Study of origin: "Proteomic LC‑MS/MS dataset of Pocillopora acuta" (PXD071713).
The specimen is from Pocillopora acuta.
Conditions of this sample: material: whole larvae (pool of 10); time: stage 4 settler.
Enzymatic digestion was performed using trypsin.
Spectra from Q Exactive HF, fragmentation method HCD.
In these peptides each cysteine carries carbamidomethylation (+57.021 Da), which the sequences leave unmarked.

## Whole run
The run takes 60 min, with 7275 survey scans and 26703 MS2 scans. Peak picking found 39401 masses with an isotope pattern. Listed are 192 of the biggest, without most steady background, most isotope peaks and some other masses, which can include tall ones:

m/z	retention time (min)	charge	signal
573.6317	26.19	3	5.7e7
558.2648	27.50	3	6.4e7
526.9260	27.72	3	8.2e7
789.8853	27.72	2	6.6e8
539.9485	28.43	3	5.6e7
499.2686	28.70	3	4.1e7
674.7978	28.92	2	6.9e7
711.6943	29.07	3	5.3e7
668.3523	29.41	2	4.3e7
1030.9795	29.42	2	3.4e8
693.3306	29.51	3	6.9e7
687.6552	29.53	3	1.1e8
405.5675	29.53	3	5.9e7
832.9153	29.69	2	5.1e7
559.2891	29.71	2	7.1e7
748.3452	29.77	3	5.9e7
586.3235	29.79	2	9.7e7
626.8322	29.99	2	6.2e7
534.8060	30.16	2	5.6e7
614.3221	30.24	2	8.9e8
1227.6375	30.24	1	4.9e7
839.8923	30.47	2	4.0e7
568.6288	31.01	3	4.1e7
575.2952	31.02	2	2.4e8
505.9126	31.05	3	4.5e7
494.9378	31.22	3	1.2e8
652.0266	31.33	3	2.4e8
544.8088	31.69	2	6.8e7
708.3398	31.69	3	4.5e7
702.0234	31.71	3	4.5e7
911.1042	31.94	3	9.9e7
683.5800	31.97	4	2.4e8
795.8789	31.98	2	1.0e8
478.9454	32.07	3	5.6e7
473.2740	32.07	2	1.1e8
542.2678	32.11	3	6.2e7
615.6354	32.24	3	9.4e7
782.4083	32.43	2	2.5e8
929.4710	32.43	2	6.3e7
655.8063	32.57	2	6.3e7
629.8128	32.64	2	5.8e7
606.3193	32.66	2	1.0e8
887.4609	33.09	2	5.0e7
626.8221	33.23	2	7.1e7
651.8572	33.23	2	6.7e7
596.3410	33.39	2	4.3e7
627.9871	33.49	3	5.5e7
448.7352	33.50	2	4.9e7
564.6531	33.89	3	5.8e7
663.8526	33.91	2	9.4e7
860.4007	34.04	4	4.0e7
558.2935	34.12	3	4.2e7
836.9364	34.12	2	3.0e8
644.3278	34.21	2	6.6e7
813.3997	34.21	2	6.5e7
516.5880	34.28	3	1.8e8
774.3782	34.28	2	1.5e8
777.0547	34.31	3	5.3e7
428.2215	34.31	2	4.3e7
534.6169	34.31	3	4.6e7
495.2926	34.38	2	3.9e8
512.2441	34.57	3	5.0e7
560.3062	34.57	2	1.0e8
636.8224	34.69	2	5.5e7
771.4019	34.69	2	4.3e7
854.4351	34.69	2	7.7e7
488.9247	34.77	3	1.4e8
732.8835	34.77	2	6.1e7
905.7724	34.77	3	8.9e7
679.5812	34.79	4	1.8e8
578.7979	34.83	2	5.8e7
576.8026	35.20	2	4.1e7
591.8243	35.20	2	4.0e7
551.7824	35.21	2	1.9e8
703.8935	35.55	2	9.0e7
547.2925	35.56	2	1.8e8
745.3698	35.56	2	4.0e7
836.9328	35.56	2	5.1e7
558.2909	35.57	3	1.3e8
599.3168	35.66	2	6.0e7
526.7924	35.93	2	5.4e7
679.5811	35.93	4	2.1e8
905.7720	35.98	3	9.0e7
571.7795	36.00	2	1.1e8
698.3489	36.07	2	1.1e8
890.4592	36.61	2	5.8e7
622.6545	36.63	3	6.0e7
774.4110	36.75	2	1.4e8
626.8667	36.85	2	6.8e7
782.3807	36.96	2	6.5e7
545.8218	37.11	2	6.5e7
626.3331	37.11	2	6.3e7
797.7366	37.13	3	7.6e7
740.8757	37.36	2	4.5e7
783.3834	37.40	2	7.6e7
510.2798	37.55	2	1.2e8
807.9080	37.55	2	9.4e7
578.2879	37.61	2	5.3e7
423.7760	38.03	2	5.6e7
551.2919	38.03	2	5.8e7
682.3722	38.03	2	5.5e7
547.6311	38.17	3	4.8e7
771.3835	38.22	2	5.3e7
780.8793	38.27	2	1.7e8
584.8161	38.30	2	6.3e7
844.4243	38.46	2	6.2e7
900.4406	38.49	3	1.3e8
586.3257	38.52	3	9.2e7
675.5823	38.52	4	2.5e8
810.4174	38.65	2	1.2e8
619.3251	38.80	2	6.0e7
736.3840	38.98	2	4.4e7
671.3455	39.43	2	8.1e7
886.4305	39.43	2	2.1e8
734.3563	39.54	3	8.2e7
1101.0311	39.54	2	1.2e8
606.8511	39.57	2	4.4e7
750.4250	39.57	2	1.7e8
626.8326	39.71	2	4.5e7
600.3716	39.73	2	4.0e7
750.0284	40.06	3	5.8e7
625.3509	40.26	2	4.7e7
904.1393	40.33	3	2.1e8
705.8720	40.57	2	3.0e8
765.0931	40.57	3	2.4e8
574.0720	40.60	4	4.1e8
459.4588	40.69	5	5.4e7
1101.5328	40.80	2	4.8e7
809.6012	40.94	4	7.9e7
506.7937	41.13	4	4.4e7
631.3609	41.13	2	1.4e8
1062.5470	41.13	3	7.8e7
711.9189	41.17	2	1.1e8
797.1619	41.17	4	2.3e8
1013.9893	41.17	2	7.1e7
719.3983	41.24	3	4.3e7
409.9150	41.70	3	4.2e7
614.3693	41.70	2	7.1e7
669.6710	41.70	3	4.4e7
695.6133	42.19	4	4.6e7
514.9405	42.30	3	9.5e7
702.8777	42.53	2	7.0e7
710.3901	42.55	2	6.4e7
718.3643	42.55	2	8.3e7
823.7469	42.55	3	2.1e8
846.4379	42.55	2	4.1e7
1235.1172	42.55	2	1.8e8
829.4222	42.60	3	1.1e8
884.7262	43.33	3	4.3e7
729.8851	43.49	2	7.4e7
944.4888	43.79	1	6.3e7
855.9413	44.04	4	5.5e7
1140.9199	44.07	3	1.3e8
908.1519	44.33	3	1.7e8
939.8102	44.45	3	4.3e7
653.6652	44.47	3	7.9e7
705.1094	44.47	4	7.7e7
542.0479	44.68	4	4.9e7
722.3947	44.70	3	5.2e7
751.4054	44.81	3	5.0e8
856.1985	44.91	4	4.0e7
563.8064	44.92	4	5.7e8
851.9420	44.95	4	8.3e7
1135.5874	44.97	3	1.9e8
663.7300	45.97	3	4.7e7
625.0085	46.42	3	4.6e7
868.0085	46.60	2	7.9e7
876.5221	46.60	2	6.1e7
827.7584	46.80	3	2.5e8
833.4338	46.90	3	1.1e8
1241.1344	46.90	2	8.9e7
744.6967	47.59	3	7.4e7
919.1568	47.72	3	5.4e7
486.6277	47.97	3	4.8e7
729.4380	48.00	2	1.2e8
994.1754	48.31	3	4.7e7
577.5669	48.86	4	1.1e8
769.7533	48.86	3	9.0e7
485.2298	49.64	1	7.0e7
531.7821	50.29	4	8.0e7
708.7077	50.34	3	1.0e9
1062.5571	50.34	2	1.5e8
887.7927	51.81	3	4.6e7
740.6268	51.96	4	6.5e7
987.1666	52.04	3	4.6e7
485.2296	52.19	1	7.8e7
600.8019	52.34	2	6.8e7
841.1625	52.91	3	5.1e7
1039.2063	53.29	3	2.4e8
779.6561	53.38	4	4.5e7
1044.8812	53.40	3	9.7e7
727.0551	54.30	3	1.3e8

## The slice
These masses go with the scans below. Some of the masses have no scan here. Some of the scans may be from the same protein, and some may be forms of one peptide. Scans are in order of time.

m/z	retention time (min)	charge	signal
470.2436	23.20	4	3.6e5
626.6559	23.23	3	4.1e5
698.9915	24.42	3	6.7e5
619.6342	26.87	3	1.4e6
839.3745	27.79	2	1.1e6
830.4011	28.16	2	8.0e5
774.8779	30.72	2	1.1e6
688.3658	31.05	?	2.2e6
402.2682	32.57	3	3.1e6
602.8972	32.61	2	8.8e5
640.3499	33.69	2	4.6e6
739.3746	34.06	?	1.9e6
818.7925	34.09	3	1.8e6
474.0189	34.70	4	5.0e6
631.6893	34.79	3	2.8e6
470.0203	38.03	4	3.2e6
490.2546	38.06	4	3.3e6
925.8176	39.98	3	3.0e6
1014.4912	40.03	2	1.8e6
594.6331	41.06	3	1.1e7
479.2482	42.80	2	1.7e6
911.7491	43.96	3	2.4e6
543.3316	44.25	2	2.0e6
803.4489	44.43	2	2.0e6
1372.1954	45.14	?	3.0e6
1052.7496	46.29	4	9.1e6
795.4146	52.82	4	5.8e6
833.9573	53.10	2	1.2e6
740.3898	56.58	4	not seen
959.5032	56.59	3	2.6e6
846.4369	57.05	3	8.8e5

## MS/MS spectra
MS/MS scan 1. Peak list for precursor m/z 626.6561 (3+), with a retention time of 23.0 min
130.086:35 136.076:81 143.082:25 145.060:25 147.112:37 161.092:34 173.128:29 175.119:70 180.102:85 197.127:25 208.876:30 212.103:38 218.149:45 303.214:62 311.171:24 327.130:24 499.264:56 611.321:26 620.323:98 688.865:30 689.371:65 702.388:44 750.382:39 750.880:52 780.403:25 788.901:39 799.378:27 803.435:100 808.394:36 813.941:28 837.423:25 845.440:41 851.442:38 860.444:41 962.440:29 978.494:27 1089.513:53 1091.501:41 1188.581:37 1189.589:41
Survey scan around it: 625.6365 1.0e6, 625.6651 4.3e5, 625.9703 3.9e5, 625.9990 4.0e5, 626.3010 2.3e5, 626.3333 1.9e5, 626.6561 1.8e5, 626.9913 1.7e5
Candidate: STIGGHVM[Oxidation]YLTGQVDKR (prob. 0.99)
Assignments: 175.119 y1 | 303.214 y2 | 702.388 y6 | 803.435 y7 | 788.901 y14 2+ | 845.440 y15 2+ | 799.378 b8 | 962.440 b9 | 161.092 a2 | 136.076 imm Y

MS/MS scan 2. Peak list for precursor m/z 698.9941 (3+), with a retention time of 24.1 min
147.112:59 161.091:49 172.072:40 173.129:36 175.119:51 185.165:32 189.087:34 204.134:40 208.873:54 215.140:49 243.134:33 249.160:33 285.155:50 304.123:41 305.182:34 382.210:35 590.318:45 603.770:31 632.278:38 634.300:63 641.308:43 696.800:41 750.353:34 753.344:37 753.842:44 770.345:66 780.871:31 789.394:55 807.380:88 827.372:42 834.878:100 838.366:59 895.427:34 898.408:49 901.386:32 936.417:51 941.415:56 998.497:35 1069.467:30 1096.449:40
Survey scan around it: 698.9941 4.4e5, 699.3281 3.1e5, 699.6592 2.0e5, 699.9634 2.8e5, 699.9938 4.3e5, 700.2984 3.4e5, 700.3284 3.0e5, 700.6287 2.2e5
Candidate: AANGLYIEGHQNGSFCATGK (prob. 0.99)
Assignments: 147.112 y1 | 204.134 y2 | 305.182 y3 | 770.345 y7 | 827.372 y8 | 941.415 y9 | 1069.467 y10 | 603.770 y11 2+ | 632.278 y12 2+ | 696.800 y13 2+ | 753.344 y14 2+ | 834.878 y15 2+ | 285.155 internal NGL | 753.842 y14 2+ M+1
Further peaks fit a co-eluting peptide: HEFQVEMTCEGCSGAVTR, 3+, precursor 699.96. Ions: 175.119 y1 | 641.308 b5 | 750.353 y7 | 807.380 y8 | 901.386 b7 | 936.417 y9 | 1096.449 y10

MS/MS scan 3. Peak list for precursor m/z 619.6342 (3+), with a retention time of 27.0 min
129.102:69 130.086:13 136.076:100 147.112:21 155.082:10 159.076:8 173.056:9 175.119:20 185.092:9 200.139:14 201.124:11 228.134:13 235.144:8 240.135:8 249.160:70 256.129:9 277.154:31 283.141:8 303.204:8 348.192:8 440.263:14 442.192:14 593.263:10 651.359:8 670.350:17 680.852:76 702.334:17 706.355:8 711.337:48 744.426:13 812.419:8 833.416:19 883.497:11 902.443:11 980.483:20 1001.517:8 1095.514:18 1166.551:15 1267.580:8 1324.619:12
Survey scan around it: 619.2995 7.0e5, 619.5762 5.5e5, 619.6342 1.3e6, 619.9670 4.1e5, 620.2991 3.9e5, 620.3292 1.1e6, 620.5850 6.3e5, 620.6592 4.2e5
Candidate: LYASPGTADFYTEHGVK with an M+1 precursor (prob. 0.99)
Assignments: 147.112 y1 | 303.204 y3 | 440.263 y4 | 670.350 y6 | 833.416 y7 | 980.483 y8 | 1095.514 y9 | 1166.551 y10 | 1267.580 y11 | 1324.619 y12 | 711.337 y13 2+ | 277.154 b2 | 348.192 b3 | 129.102 y1-H2O | 130.086 y1-NH3 | 702.334 y13-H2O 2+ | 249.160 a2 | 155.082 internal PG | 159.076 internal AS | 185.092 internal SP | 256.129 internal ASP | 442.192 internal PGTAD | 136.076 imm Y

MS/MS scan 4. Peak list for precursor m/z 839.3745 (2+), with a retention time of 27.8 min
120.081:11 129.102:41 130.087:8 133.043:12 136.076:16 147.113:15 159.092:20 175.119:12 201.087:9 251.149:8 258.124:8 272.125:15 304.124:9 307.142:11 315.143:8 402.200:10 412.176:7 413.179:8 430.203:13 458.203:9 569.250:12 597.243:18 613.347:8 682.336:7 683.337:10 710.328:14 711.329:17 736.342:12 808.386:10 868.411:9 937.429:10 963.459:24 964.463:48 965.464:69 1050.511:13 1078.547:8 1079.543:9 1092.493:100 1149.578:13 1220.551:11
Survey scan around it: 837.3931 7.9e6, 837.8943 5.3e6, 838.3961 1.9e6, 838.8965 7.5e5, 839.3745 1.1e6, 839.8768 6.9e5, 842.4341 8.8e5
Candidate: AEAWQPCVSVSACGR (prob. 0.90)
Assignments: 175.119 y1 | 736.342 y7 | 1092.493 y10 | 1220.551 y11 | 201.087 b2 | 272.125 b3 | 458.203 b4 | 133.043 imm C(cam) | 159.092 imm W

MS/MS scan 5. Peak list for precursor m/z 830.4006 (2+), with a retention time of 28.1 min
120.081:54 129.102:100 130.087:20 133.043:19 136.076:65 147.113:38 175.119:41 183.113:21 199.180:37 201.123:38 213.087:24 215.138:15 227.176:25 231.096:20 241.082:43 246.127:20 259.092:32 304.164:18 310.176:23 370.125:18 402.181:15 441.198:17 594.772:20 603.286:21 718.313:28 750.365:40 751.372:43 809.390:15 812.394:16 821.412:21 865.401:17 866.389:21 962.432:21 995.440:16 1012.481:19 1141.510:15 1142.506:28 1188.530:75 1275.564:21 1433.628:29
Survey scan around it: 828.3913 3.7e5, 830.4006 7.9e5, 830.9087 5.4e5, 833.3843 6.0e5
Candidate: ILGTSPEMIDNAENR (prob. 0.99)
Assignments: 175.119 y1 | 603.286 y5 | 718.313 y6 | 962.432 y8 | 1188.530 y10 | 594.772 y10 2+ | 1275.564 y11 | 1433.628 y13 | 227.176 b2 | 199.180 a2

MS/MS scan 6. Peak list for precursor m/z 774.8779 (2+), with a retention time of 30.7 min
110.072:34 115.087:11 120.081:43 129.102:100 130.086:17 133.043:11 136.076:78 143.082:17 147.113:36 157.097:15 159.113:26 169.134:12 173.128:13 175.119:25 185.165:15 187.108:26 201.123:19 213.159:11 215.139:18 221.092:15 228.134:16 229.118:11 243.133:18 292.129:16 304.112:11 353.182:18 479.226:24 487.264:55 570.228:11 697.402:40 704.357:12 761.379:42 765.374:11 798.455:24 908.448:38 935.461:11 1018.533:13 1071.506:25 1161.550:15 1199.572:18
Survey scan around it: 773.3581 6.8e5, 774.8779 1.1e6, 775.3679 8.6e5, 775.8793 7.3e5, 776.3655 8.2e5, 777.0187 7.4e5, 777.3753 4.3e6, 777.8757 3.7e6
Candidate: SVYGAYFGGSGDQLK (prob. 0.90)
Assignments: 147.113 y1 | 704.357 y7 | 761.379 y8 | 908.448 y9 | 1071.506 y10 | 1199.572 y12 | 187.108 b2 | 129.102 y1-H2O | 130.086 y1-NH3 | 159.113 a2 | 292.129 internal YGA | 120.081 imm F | 136.076 imm Y

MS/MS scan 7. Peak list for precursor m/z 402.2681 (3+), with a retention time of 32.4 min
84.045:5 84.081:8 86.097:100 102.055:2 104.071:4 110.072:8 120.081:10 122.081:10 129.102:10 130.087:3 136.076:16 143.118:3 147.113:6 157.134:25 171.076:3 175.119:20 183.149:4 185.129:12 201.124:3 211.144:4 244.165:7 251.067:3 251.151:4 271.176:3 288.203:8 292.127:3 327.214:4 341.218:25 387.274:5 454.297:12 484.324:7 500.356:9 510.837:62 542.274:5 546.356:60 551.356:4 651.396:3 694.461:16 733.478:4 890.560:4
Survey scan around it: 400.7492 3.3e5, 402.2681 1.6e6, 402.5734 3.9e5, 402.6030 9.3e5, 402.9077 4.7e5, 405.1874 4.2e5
Candidate: LALGRPLPVLR (prob. 0.99)
Assignments: 175.119 y1 | 288.203 y2 | 387.274 y3 | 484.324 y4 | 694.461 y6 | 454.297 y8 2+ | 510.837 y9 2+ | 546.356 y10 2+ | 185.129 b2 | 271.176 y2-NH3 | 890.560 y8-NH3 | 157.134 a2 | 183.149 internal PL-CO | 211.144 internal PL | 327.214 internal LGR | 86.097 imm L/I

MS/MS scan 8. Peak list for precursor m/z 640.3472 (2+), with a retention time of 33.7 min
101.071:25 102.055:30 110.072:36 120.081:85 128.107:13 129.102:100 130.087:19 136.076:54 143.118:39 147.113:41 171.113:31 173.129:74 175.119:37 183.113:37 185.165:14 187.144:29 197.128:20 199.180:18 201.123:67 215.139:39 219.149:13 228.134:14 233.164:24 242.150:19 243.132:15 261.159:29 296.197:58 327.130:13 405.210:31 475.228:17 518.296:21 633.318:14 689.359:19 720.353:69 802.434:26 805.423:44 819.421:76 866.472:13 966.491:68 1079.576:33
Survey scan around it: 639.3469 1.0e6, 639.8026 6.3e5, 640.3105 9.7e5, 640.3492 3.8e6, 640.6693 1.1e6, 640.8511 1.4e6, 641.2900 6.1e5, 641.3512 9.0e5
Candidate: VTLFVSDISGNK (prob. 0.99)
Assignments: 147.113 y1 | 261.159 y2 | 405.210 y4 | 518.296 y5 | 633.318 y6 | 720.353 y7 | 819.421 y8 | 966.491 y9 | 1079.576 y10 | 201.123 b2 | 129.102 y1-H2O | 130.087 y1-NH3 | 183.113 b2-H2O | 296.197 b3-H2O | 173.129 a2 | 187.144 internal TL-CO | 197.128 internal TL-H2O | 215.139 internal TL | 120.081 imm F

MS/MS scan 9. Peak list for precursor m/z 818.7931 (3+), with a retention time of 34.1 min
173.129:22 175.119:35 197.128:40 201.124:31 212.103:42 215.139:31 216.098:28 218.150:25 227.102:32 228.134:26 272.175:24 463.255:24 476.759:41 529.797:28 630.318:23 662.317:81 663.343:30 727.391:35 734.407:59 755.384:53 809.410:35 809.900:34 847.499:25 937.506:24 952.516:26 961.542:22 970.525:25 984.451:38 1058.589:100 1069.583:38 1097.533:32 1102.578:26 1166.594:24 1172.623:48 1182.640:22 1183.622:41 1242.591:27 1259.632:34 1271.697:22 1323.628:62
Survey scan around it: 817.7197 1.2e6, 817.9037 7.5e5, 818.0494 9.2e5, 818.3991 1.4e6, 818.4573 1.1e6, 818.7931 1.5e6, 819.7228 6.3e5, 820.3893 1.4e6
Candidate: ALKEEGIQTVLVNPNIATVQTSK with an M+1 precursor (prob. 0.90)
Assignments: 463.255 y4 | 734.407 y7 | 847.499 y8 | 961.542 y9 | 1058.589 y10 | 529.797 y10 2+ | 1172.623 y11 | 1271.697 y12 | 970.525 b9 | 1069.583 b10 | 1182.640 y22-H2O 2+ | 952.516 b9-H2O | 476.759 b9-H2O 2+

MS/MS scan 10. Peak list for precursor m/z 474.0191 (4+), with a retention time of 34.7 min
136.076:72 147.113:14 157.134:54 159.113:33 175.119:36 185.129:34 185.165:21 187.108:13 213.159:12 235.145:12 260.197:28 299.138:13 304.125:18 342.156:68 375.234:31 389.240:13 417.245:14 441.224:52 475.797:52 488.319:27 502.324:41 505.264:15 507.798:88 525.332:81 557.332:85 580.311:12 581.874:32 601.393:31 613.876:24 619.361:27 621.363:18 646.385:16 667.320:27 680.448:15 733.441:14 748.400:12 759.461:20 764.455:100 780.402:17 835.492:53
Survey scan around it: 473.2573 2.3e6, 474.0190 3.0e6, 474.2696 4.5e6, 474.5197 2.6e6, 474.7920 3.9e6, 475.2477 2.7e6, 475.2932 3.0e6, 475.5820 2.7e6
Candidate: GFHVPELVNRPM[Oxidation]LVLR (prob. 0.90)
Assignments: 175.119 y1 | 507.798 y8 2+ | 557.332 y9 2+ | 613.876 y10 2+ | 342.156 b3 | 441.224 b4 | 667.320 b6 | 780.402 b7 | 680.448 y6-CH4SO | 475.797 y8-CH4SO 2+ | 525.332 y9-CH4SO 2+ | 581.874 y10-CH4SO 2+

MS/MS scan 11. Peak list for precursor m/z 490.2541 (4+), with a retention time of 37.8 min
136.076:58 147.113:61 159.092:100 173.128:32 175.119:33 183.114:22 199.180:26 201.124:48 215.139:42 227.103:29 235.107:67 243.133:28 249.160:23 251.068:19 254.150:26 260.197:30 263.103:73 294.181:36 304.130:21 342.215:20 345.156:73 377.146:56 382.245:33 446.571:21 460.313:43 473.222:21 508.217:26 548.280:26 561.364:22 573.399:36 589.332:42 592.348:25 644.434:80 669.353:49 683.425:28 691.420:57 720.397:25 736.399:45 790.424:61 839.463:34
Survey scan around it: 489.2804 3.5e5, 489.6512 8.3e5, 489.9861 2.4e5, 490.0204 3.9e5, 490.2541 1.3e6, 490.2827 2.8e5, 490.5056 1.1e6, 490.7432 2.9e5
Candidate: TGWYLPELAHPYHVFK (prob. 0.90)
Assignments: 147.113 y1 | 294.181 y2 | 790.424 y6 | 669.353 y11 2+ | 446.571 y11 3+ | 345.156 b3 | 508.217 b4 | 548.280 internal PELAH | 136.076 imm Y | 159.092 imm W

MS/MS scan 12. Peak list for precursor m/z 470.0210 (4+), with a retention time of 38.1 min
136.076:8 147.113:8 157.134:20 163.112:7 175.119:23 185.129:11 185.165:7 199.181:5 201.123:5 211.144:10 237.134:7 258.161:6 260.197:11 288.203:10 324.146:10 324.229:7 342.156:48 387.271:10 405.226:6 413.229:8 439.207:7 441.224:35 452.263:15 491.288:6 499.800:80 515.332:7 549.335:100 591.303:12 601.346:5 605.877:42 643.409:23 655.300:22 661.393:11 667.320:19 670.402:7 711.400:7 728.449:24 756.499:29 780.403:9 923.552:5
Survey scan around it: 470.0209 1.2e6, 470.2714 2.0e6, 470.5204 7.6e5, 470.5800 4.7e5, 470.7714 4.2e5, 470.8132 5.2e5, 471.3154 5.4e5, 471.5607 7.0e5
Relative to scan 10, this peptide measures about 15.99 Da lighter. The peaks in common include scan 10's b3, b4, b6, b7 and y1. Moved by the same mass, divided by the ion's charge: scan 10's y8 2+ to 499.800, y9 2+ to 549.335, y10 2+ to 605.877.
Candidate: GFHVPELVNRPMLVLR (prob. 0.99)
Assignments: 175.119 y1 | 288.203 y2 | 387.271 y3 | 728.449 y6 | 499.800 y8 2+ | 549.335 y9 2+ | 605.877 y10 2+ | 670.402 y11 2+ | 342.156 b3 | 441.224 b4 | 667.320 b6 | 780.403 b7 | 491.288 y8-NH3 2+ | 661.393 y11-H2O 2+ | 324.146 b3-H2O | 413.229 a4 | 237.134 internal HV

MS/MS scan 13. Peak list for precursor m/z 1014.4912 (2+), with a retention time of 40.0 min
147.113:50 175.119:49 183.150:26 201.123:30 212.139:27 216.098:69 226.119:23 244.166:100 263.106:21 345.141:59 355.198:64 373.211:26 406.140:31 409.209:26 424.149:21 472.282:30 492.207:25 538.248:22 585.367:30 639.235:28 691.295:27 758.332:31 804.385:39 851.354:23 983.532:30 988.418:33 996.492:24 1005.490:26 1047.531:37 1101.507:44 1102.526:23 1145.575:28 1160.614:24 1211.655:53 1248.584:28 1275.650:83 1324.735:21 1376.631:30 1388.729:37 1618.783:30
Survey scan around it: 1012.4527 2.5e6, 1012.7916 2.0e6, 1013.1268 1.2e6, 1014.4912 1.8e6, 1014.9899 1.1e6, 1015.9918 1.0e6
Candidate: RDELEDTEIFQLEFDK with an M+1 precursor (prob. 0.99)
Assignments: 147.113 y1 | 409.209 y3 | 538.248 y4 | 758.332 b6 | 988.418 b8 | 1101.507 b9 | 1248.584 b10 | 1376.631 b11

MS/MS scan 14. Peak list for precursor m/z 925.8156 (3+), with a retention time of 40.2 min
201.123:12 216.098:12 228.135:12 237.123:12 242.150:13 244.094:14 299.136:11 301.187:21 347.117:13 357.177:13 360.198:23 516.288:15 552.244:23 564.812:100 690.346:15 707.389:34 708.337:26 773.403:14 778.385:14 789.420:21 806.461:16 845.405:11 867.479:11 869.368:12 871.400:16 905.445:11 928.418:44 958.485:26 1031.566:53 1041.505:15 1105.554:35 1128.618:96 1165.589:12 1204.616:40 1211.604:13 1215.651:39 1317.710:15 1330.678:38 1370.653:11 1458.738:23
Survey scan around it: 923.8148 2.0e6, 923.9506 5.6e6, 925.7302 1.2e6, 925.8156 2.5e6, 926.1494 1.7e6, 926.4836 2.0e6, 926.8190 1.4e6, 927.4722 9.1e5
Candidate: NTTVGKDELFVIQDSPPQVSFIGQR (prob. 0.99)
Assignments: 360.198 y3 | 707.389 y6 | 806.461 y7 | 1031.566 y9 | 516.288 y9 2+ | 1128.618 y10 | 564.812 y10 2+ | 1215.651 y11 | 1330.678 y12 | 1458.738 y13 | 216.098 b2 | 845.405 b8 | 958.485 b9 | 1105.554 b10 | 1204.616 b11 | 1317.710 b12 | 789.420 y7-NH3 | 299.136 b3-H2O | 201.123 internal TV | 228.135 internal QV | 242.150 internal IQ | 244.094 internal QD | 357.177 internal IQD

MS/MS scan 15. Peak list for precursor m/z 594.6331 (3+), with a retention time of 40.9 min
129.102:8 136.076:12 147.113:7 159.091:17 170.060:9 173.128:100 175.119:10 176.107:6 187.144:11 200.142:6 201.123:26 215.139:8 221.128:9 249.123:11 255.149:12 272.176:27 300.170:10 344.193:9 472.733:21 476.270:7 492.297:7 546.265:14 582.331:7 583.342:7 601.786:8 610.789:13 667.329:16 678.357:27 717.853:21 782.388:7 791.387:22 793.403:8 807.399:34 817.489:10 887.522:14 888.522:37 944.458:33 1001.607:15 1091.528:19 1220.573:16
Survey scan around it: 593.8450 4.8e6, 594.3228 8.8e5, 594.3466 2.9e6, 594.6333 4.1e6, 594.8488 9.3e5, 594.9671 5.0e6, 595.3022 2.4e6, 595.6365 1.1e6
Candidate: SLFTIEFHEGEVAFR (prob. 0.99)
Assignments: 175.119 y1 | 492.297 y4 | 678.357 y6 | 807.399 y7 | 944.458 y8 | 472.733 y8 2+ | 1091.528 y9 | 546.265 y9 2+ | 1220.573 y10 | 610.789 y10 2+ | 667.329 y11 2+ | 717.853 y12 2+ | 791.387 y13 2+ | 201.123 b2 | 601.786 y10-H2O 2+ | 782.388 y13-H2O 2+ | 173.128 a2 | 187.144 internal TI-CO | 215.139 internal TI | 221.128 internal FT-CO | 249.123 internal FT

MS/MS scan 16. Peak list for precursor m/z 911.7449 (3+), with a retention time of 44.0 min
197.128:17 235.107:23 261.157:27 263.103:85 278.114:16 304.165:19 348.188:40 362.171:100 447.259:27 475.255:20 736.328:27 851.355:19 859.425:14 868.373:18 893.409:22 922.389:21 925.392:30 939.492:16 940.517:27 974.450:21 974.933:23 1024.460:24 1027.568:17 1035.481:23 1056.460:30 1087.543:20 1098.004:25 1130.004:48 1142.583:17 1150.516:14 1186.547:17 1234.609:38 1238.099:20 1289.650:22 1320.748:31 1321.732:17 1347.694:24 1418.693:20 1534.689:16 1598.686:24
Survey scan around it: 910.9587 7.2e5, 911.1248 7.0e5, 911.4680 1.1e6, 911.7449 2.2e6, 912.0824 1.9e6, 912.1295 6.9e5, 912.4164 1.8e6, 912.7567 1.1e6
Candidate: FDVIFYVGGHGPM[Oxidation]FDLADCEVSNK (prob. 0.99)
Assignments: 261.157 y2 | 348.188 y3 | 447.259 y4 | 736.328 y6 | 851.355 y7 | 922.389 y8 | 1035.481 y9 | 1150.516 y10 | 1598.686 y14 | 868.373 y15 2+ | 925.392 y17 2+ | 974.933 y18 2+ | 1056.460 y19 2+ | 1130.004 y20 2+ | 1186.547 y21 2+ | 263.103 b2 | 362.171 b3 | 475.255 b4 | 1289.650 b12 | 1534.689 y14-CH4SO | 1024.460 y19-CH4SO 2+ | 1098.004 y20-CH4SO 2+ | 235.107 a2

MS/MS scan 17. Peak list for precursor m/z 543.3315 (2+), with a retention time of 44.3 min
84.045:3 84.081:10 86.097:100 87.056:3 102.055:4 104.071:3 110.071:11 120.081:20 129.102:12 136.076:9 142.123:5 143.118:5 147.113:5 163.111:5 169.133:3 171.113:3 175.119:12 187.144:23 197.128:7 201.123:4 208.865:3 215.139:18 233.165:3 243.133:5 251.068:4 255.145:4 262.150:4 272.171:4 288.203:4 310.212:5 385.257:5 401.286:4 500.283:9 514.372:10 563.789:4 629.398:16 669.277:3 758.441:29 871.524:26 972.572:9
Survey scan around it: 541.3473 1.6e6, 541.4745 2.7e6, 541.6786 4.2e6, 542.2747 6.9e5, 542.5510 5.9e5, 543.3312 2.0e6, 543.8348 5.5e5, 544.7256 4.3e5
Candidate: LTIEDIILR (prob. 0.99)
Assignments: 175.119 y1 | 288.203 y2 | 401.286 y3 | 514.372 y4 | 629.398 y5 | 758.441 y6 | 871.524 y7 | 972.572 y8 | 215.139 b2 | 197.128 b2-H2O | 310.212 b3-H2O | 187.144 a2 | 243.133 internal IE | 84.045 imm E-H2O | 86.097 imm L/I | 102.055 imm E

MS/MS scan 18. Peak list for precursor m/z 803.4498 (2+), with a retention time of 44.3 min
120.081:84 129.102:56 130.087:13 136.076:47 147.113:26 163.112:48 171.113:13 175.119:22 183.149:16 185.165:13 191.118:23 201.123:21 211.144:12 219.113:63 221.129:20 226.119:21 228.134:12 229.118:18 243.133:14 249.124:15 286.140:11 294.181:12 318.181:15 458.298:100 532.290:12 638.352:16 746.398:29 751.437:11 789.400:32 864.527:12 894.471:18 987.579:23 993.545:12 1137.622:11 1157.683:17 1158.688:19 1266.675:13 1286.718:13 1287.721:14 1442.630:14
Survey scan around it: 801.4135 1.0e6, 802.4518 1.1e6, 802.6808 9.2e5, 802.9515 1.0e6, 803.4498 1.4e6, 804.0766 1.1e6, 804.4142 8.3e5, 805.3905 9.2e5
Candidate: IPQECILLSIGSFK with an M+1 precursor (prob. 0.90)
Assignments: 147.113 y1 | 294.181 y2 | 638.352 y6 | 751.437 y7 | 864.527 y8 | 1266.675 y11 | 746.398 y13 2+ | 211.144 b2 | 129.102 y1-H2O | 130.087 y1-NH3 | 183.149 a2 | 120.081 imm F

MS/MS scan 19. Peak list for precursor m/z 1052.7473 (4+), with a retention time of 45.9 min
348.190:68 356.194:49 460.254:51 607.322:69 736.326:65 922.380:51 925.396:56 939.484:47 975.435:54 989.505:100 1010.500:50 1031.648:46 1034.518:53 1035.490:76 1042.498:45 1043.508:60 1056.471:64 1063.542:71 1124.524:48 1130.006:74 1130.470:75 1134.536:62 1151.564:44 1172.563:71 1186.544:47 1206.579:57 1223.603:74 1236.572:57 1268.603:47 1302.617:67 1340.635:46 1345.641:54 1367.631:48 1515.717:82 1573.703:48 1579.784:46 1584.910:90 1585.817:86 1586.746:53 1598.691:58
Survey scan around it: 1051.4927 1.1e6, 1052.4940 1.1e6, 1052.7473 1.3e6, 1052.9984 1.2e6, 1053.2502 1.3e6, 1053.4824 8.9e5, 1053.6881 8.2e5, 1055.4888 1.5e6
Candidate: ATETTSTIASVDPAKFDVIFYVGGHGPM[Oxidation]FDLADCEVSNK with an M+2 precursor (prob. 0.85)
Assignments: 348.190 y3 | 736.326 y6 | 922.380 y8 | 1035.490 y9 | 1598.691 y14 | 925.396 y17 2+ | 1056.471 y19 2+ | 1130.006 y20 2+ | 1186.544 y21 2+ | 1134.536 y31 3+ | 1268.603 y35 3+ | 1345.641 b14

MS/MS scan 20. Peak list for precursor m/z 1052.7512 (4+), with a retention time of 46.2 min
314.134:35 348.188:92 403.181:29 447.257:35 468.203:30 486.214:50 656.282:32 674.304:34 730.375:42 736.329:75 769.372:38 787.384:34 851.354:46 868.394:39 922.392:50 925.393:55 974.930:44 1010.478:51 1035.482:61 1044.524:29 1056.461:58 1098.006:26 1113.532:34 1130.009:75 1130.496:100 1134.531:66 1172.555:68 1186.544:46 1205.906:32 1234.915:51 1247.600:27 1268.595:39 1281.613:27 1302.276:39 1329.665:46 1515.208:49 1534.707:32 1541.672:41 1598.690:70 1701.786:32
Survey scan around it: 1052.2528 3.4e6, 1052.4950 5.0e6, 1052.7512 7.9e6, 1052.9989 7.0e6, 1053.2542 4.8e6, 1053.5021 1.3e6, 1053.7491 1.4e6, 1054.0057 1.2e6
Candidate: ATETTSTIASVDPAKFDVIFYVGGHGPM[Oxidation]FDLADCEVSNK with an M+2 precursor (prob. 0.95) / ATETTSTIASVDPAKFDVIFYVGGHGP[Oxidation]MFDLADCEVSNK with an M+2 precursor (prob. 0.05)
Assignments for the first candidate: 348.188 y3 | 447.257 y4 | 736.329 y6 | 851.354 y7 | 922.392 y8 | 1035.482 y9 | 1541.672 y13 | 1598.690 y14 | 925.393 y17 2+ | 974.930 y18 2+ | 1056.461 y19 2+ | 1130.009 y20 2+ | 1186.544 y21 2+ | 1515.208 y27 2+ | 1010.478 y27 3+ | 1134.531 y31 3+ | 1205.906 y33 3+ | 1234.915 y34 3+ | 1268.595 y35 3+ | 1302.276 y36 3+ | 403.181 b4 | 486.214 b5-H2O | 674.304 b7-H2O | 787.384 b8-H2O | 1044.524 b11-H2O

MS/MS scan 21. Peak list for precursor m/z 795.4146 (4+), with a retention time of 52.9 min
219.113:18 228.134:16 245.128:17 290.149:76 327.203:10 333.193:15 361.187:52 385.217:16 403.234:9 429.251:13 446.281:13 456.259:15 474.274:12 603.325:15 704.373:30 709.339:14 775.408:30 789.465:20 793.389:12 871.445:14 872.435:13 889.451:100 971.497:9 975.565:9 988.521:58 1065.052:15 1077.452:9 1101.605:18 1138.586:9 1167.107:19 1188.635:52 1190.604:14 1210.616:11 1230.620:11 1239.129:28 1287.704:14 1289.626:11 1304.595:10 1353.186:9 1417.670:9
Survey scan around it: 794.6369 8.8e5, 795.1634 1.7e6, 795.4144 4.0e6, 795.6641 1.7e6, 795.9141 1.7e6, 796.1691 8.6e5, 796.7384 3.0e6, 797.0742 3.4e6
Candidate: AAFALGGLGSGFAQDREELVSLVNATFAHTK with an M+1 precursor (prob. 0.99)
Assignments: 385.217 y3 | 456.259 y4 | 603.325 y5 | 704.373 y6 | 775.408 y7 | 889.451 y8 | 988.521 y9 | 1101.605 y10 | 1188.635 y11 | 1287.704 y12 | 1065.052 y19 2+ | 1138.586 y20 2+ | 1167.107 y21 2+ | 1210.616 y22 2+ | 1239.129 y23 2+ | 290.149 b3 | 361.187 b4 | 474.274 b5 | 871.445 y8-H2O | 872.435 y8-NH3 | 971.497 y9-NH3 | 1230.620 b14-H2O | 1353.186 b27-NH3 2+ | 333.193 a4 | 219.113 internal AF | 228.134 internal LGG | 327.203 internal LVN | 403.234 internal AFAL

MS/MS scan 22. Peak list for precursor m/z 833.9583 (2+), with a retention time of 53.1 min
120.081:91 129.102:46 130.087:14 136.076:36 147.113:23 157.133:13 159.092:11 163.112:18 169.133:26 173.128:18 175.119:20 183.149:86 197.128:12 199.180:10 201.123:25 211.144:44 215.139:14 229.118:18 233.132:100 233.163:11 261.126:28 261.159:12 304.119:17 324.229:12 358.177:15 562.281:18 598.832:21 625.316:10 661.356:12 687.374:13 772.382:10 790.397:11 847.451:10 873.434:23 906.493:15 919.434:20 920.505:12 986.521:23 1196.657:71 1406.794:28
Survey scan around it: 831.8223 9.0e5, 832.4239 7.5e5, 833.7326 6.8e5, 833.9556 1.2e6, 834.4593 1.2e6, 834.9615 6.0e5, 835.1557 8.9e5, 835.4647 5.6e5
Candidate: M[Oxidation]LPIPLITFDLYSK (prob. 0.99)
Assignments: 147.113 y1 | 625.316 y5 | 772.382 y6 | 873.434 y7 | 986.521 y8 | 1196.657 y10 | 598.832 y10 2+ | 1406.794 y12 | 261.126 b2 | 358.177 b3 | 129.102 y1-H2O | 130.087 y1-NH3 | 197.128 b2-CH4SO | 233.132 a2 | 183.149 internal LP-CO | 201.123 internal DL-CO | 211.144 internal LP | 215.139 internal IT | 229.118 internal DL | 324.229 internal LPI | 687.374 internal PLITFD | 120.081 imm F | 136.076 imm Y

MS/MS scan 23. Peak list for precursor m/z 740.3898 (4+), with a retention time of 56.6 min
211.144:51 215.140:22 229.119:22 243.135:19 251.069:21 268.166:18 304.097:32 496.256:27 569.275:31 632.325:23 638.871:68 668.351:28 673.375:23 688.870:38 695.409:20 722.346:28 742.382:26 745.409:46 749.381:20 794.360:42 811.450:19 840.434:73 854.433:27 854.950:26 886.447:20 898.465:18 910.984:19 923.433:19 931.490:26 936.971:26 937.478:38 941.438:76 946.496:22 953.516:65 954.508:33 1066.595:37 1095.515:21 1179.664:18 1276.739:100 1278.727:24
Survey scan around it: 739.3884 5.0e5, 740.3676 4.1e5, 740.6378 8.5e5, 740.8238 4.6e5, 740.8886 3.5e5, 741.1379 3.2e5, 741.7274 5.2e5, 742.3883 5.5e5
Candidate: DSDKPPPGFPGLETMLPLLLTAVHQER (prob. 0.90)
Assignments: 569.275 y4 | 668.351 y5 | 840.434 y7 | 953.516 y8 | 1066.595 y9 | 1179.664 y10 | 1276.739 y11 | 638.871 y11 2+ | 695.409 y12 2+ | 811.450 y14 2+ | 673.375 y18 3+ | 794.360 b8 | 941.438 b9 | 1095.515 b11 | 722.346 y6-NH3 | 923.433 b9-H2O | 211.144 internal LP | 215.140 internal LT | 243.135 internal LE | 268.166 internal PGL | 496.256 internal PPPGF

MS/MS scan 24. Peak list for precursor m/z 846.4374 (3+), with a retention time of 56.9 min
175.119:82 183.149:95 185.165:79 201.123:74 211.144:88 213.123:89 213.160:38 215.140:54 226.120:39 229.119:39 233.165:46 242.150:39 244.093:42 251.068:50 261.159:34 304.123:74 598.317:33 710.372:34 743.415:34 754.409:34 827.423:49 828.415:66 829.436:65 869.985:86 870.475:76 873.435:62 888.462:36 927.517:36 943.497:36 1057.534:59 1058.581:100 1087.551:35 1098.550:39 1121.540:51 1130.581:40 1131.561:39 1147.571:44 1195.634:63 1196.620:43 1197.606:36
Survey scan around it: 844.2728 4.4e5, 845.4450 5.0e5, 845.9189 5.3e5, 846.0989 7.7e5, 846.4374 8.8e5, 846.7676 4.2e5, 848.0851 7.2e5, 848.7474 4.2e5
Candidate: FQTIQDLVADGLITM[Oxidation]YIDTYAK with an M+2 precursor (prob. 0.40) / TVQEYLYDPRPIEQRLMTER (prob. 0.10)
Assignments for the first candidate: 710.372 y6 | 873.435 y7 | 1121.540 y9 | 1130.581 y20 2+ | 1131.561 b10 | 201.123 y2-NH3 | 828.415 b7-H2O

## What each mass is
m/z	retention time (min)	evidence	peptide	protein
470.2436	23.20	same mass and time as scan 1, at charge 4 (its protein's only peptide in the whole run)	STIGGHVM[Oxidation]YLTGQVDKR	Tr-type G domain-containing protein (A0A3M6UGD7) (rests on one peptide)
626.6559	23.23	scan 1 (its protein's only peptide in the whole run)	STIGGHVM[Oxidation]YLTGQVDKR	Tr-type G domain-containing protein (A0A3M6UGD7) (rests on one peptide)
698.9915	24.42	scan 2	AANGLYIEGHQNGSFCATGK	Fascin (A0A3M6U3G6)
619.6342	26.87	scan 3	LYASPGTADFYTEHGVK with an M+1 precursor	Uncharacterized protein (A0A3M6TAW6)
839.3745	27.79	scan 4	AEAWQPCVSVSACGR	DJ-1/PfpI domain-containing protein (A0AAU9WCP5)
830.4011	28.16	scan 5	ILGTSPEMIDNAENR	Uncharacterized protein (A0A3M6TAW6)
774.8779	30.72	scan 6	SVYGAYFGGSGDQLK	Fascin (A0A3M6U3G6)
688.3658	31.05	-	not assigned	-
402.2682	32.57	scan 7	LALGRPLPVLR	Uncharacterized protein (A0A3M6TAW6)
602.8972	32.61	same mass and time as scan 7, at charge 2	LALGRPLPVLR	Uncharacterized protein (A0A3M6TAW6)
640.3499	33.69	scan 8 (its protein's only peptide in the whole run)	VTLFVSDISGNK	Uncharacterized protein (A0A3M6V1Z7) (rests on one peptide)
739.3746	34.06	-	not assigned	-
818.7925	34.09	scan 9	ALKEEGIQTVLVNPNIATVQTSK with an M+1 precursor	Uncharacterized protein (A0A3M6TAW6)
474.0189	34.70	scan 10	GFHVPELVNRPM[Oxidation]LVLR	Fascin (A0A3M6U3G6)
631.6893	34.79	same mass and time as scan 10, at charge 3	GFHVPELVNRPM[Oxidation]LVLR	Fascin (A0A3M6U3G6)
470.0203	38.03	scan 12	GFHVPELVNRPMLVLR	Fascin (A0A3M6U3G6)
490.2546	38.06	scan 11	TGWYLPELAHPYHVFK	DJ-1/PfpI domain-containing protein (A0AAU9WCP5)
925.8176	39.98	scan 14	NTTVGKDELFVIQDSPPQVSFIGQR	Fascin (A0A3M6U3G6)
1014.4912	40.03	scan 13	RDELEDTEIFQLEFDK with an M+1 precursor	Fascin (A0A3M6U3G6)
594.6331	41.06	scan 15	SLFTIEFHEGEVAFR	Fascin (A0A3M6U3G6)
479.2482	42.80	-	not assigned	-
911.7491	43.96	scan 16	FDVIFYVGGHGPM[Oxidation]FDLADCEVSNK	DJ-1/PfpI domain-containing protein (A0AAU9WCP5)
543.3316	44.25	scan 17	LTIEDIILR	Uncharacterized protein (A0A3M6TAW6)
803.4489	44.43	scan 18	IPQECILLSIGSFK with an M+1 precursor	Uncharacterized protein (A0A3M6TAW6)
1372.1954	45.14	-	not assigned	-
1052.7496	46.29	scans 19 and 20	ATETTSTIASVDPAKFDVIFYVGGHGPM[Oxidation]FDLADCEVSNK with an M+2 precursor (site uncertain)	DJ-1/PfpI domain-containing protein (A0AAU9WCP5)
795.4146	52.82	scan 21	AAFALGGLGSGFAQDREELVSLVNATFAHTK with an M+1 precursor	Uncharacterized protein (A0A3M6TAW6)
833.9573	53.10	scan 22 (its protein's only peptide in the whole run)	M[Oxidation]LPIPLITFDLYSK	Beta-chimaerin (A0A3M6TVU2) (rests on one peptide)
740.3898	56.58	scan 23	DSDKPPPGFPGLETMLPLLLTAVHQER	Uncharacterized protein (A0A3M6TAW6)
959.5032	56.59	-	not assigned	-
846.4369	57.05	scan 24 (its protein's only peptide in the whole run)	FQTIQDLVADGLITM[Oxidation]YIDTYAK with an M+2 precursor (only a guess)	Beta-chimaerin (A0A3M6TVU2), if the peptide is right (rests on one peptide)

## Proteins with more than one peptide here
- Scans 2, 6, 10, 12, 13, 14 and 15: 6 peptides of Fascin (pdam_00005405, A0A3M6U3G6, Pocillopora damicornis). These scans cover residues 99-113, 203-217, 237-261, 278-293, 369-384 and 462-481 of its 491 residues.
- Scans 3, 5, 7, 9, 17, 18, 21 and 23: 8 peptides of Uncharacterized protein (pdam_00010231, A0A3M6TAW6, Pocillopora damicornis). These scans cover residues 436-458, 570-600, 723-733, 1053-1067, 1329-1342, 1361-1377 and 1713-1748 of its 2227 residues.
- Scans 4, 11, 16, 19 and 20: 4 peptides of DJ-1/PfpI domain-containing protein (PMEA_00004279, A0AAU9WCP5, Pocillopora meandrina). These scans cover residues 51-66, 109-147 and 221-235 of its 258 residues.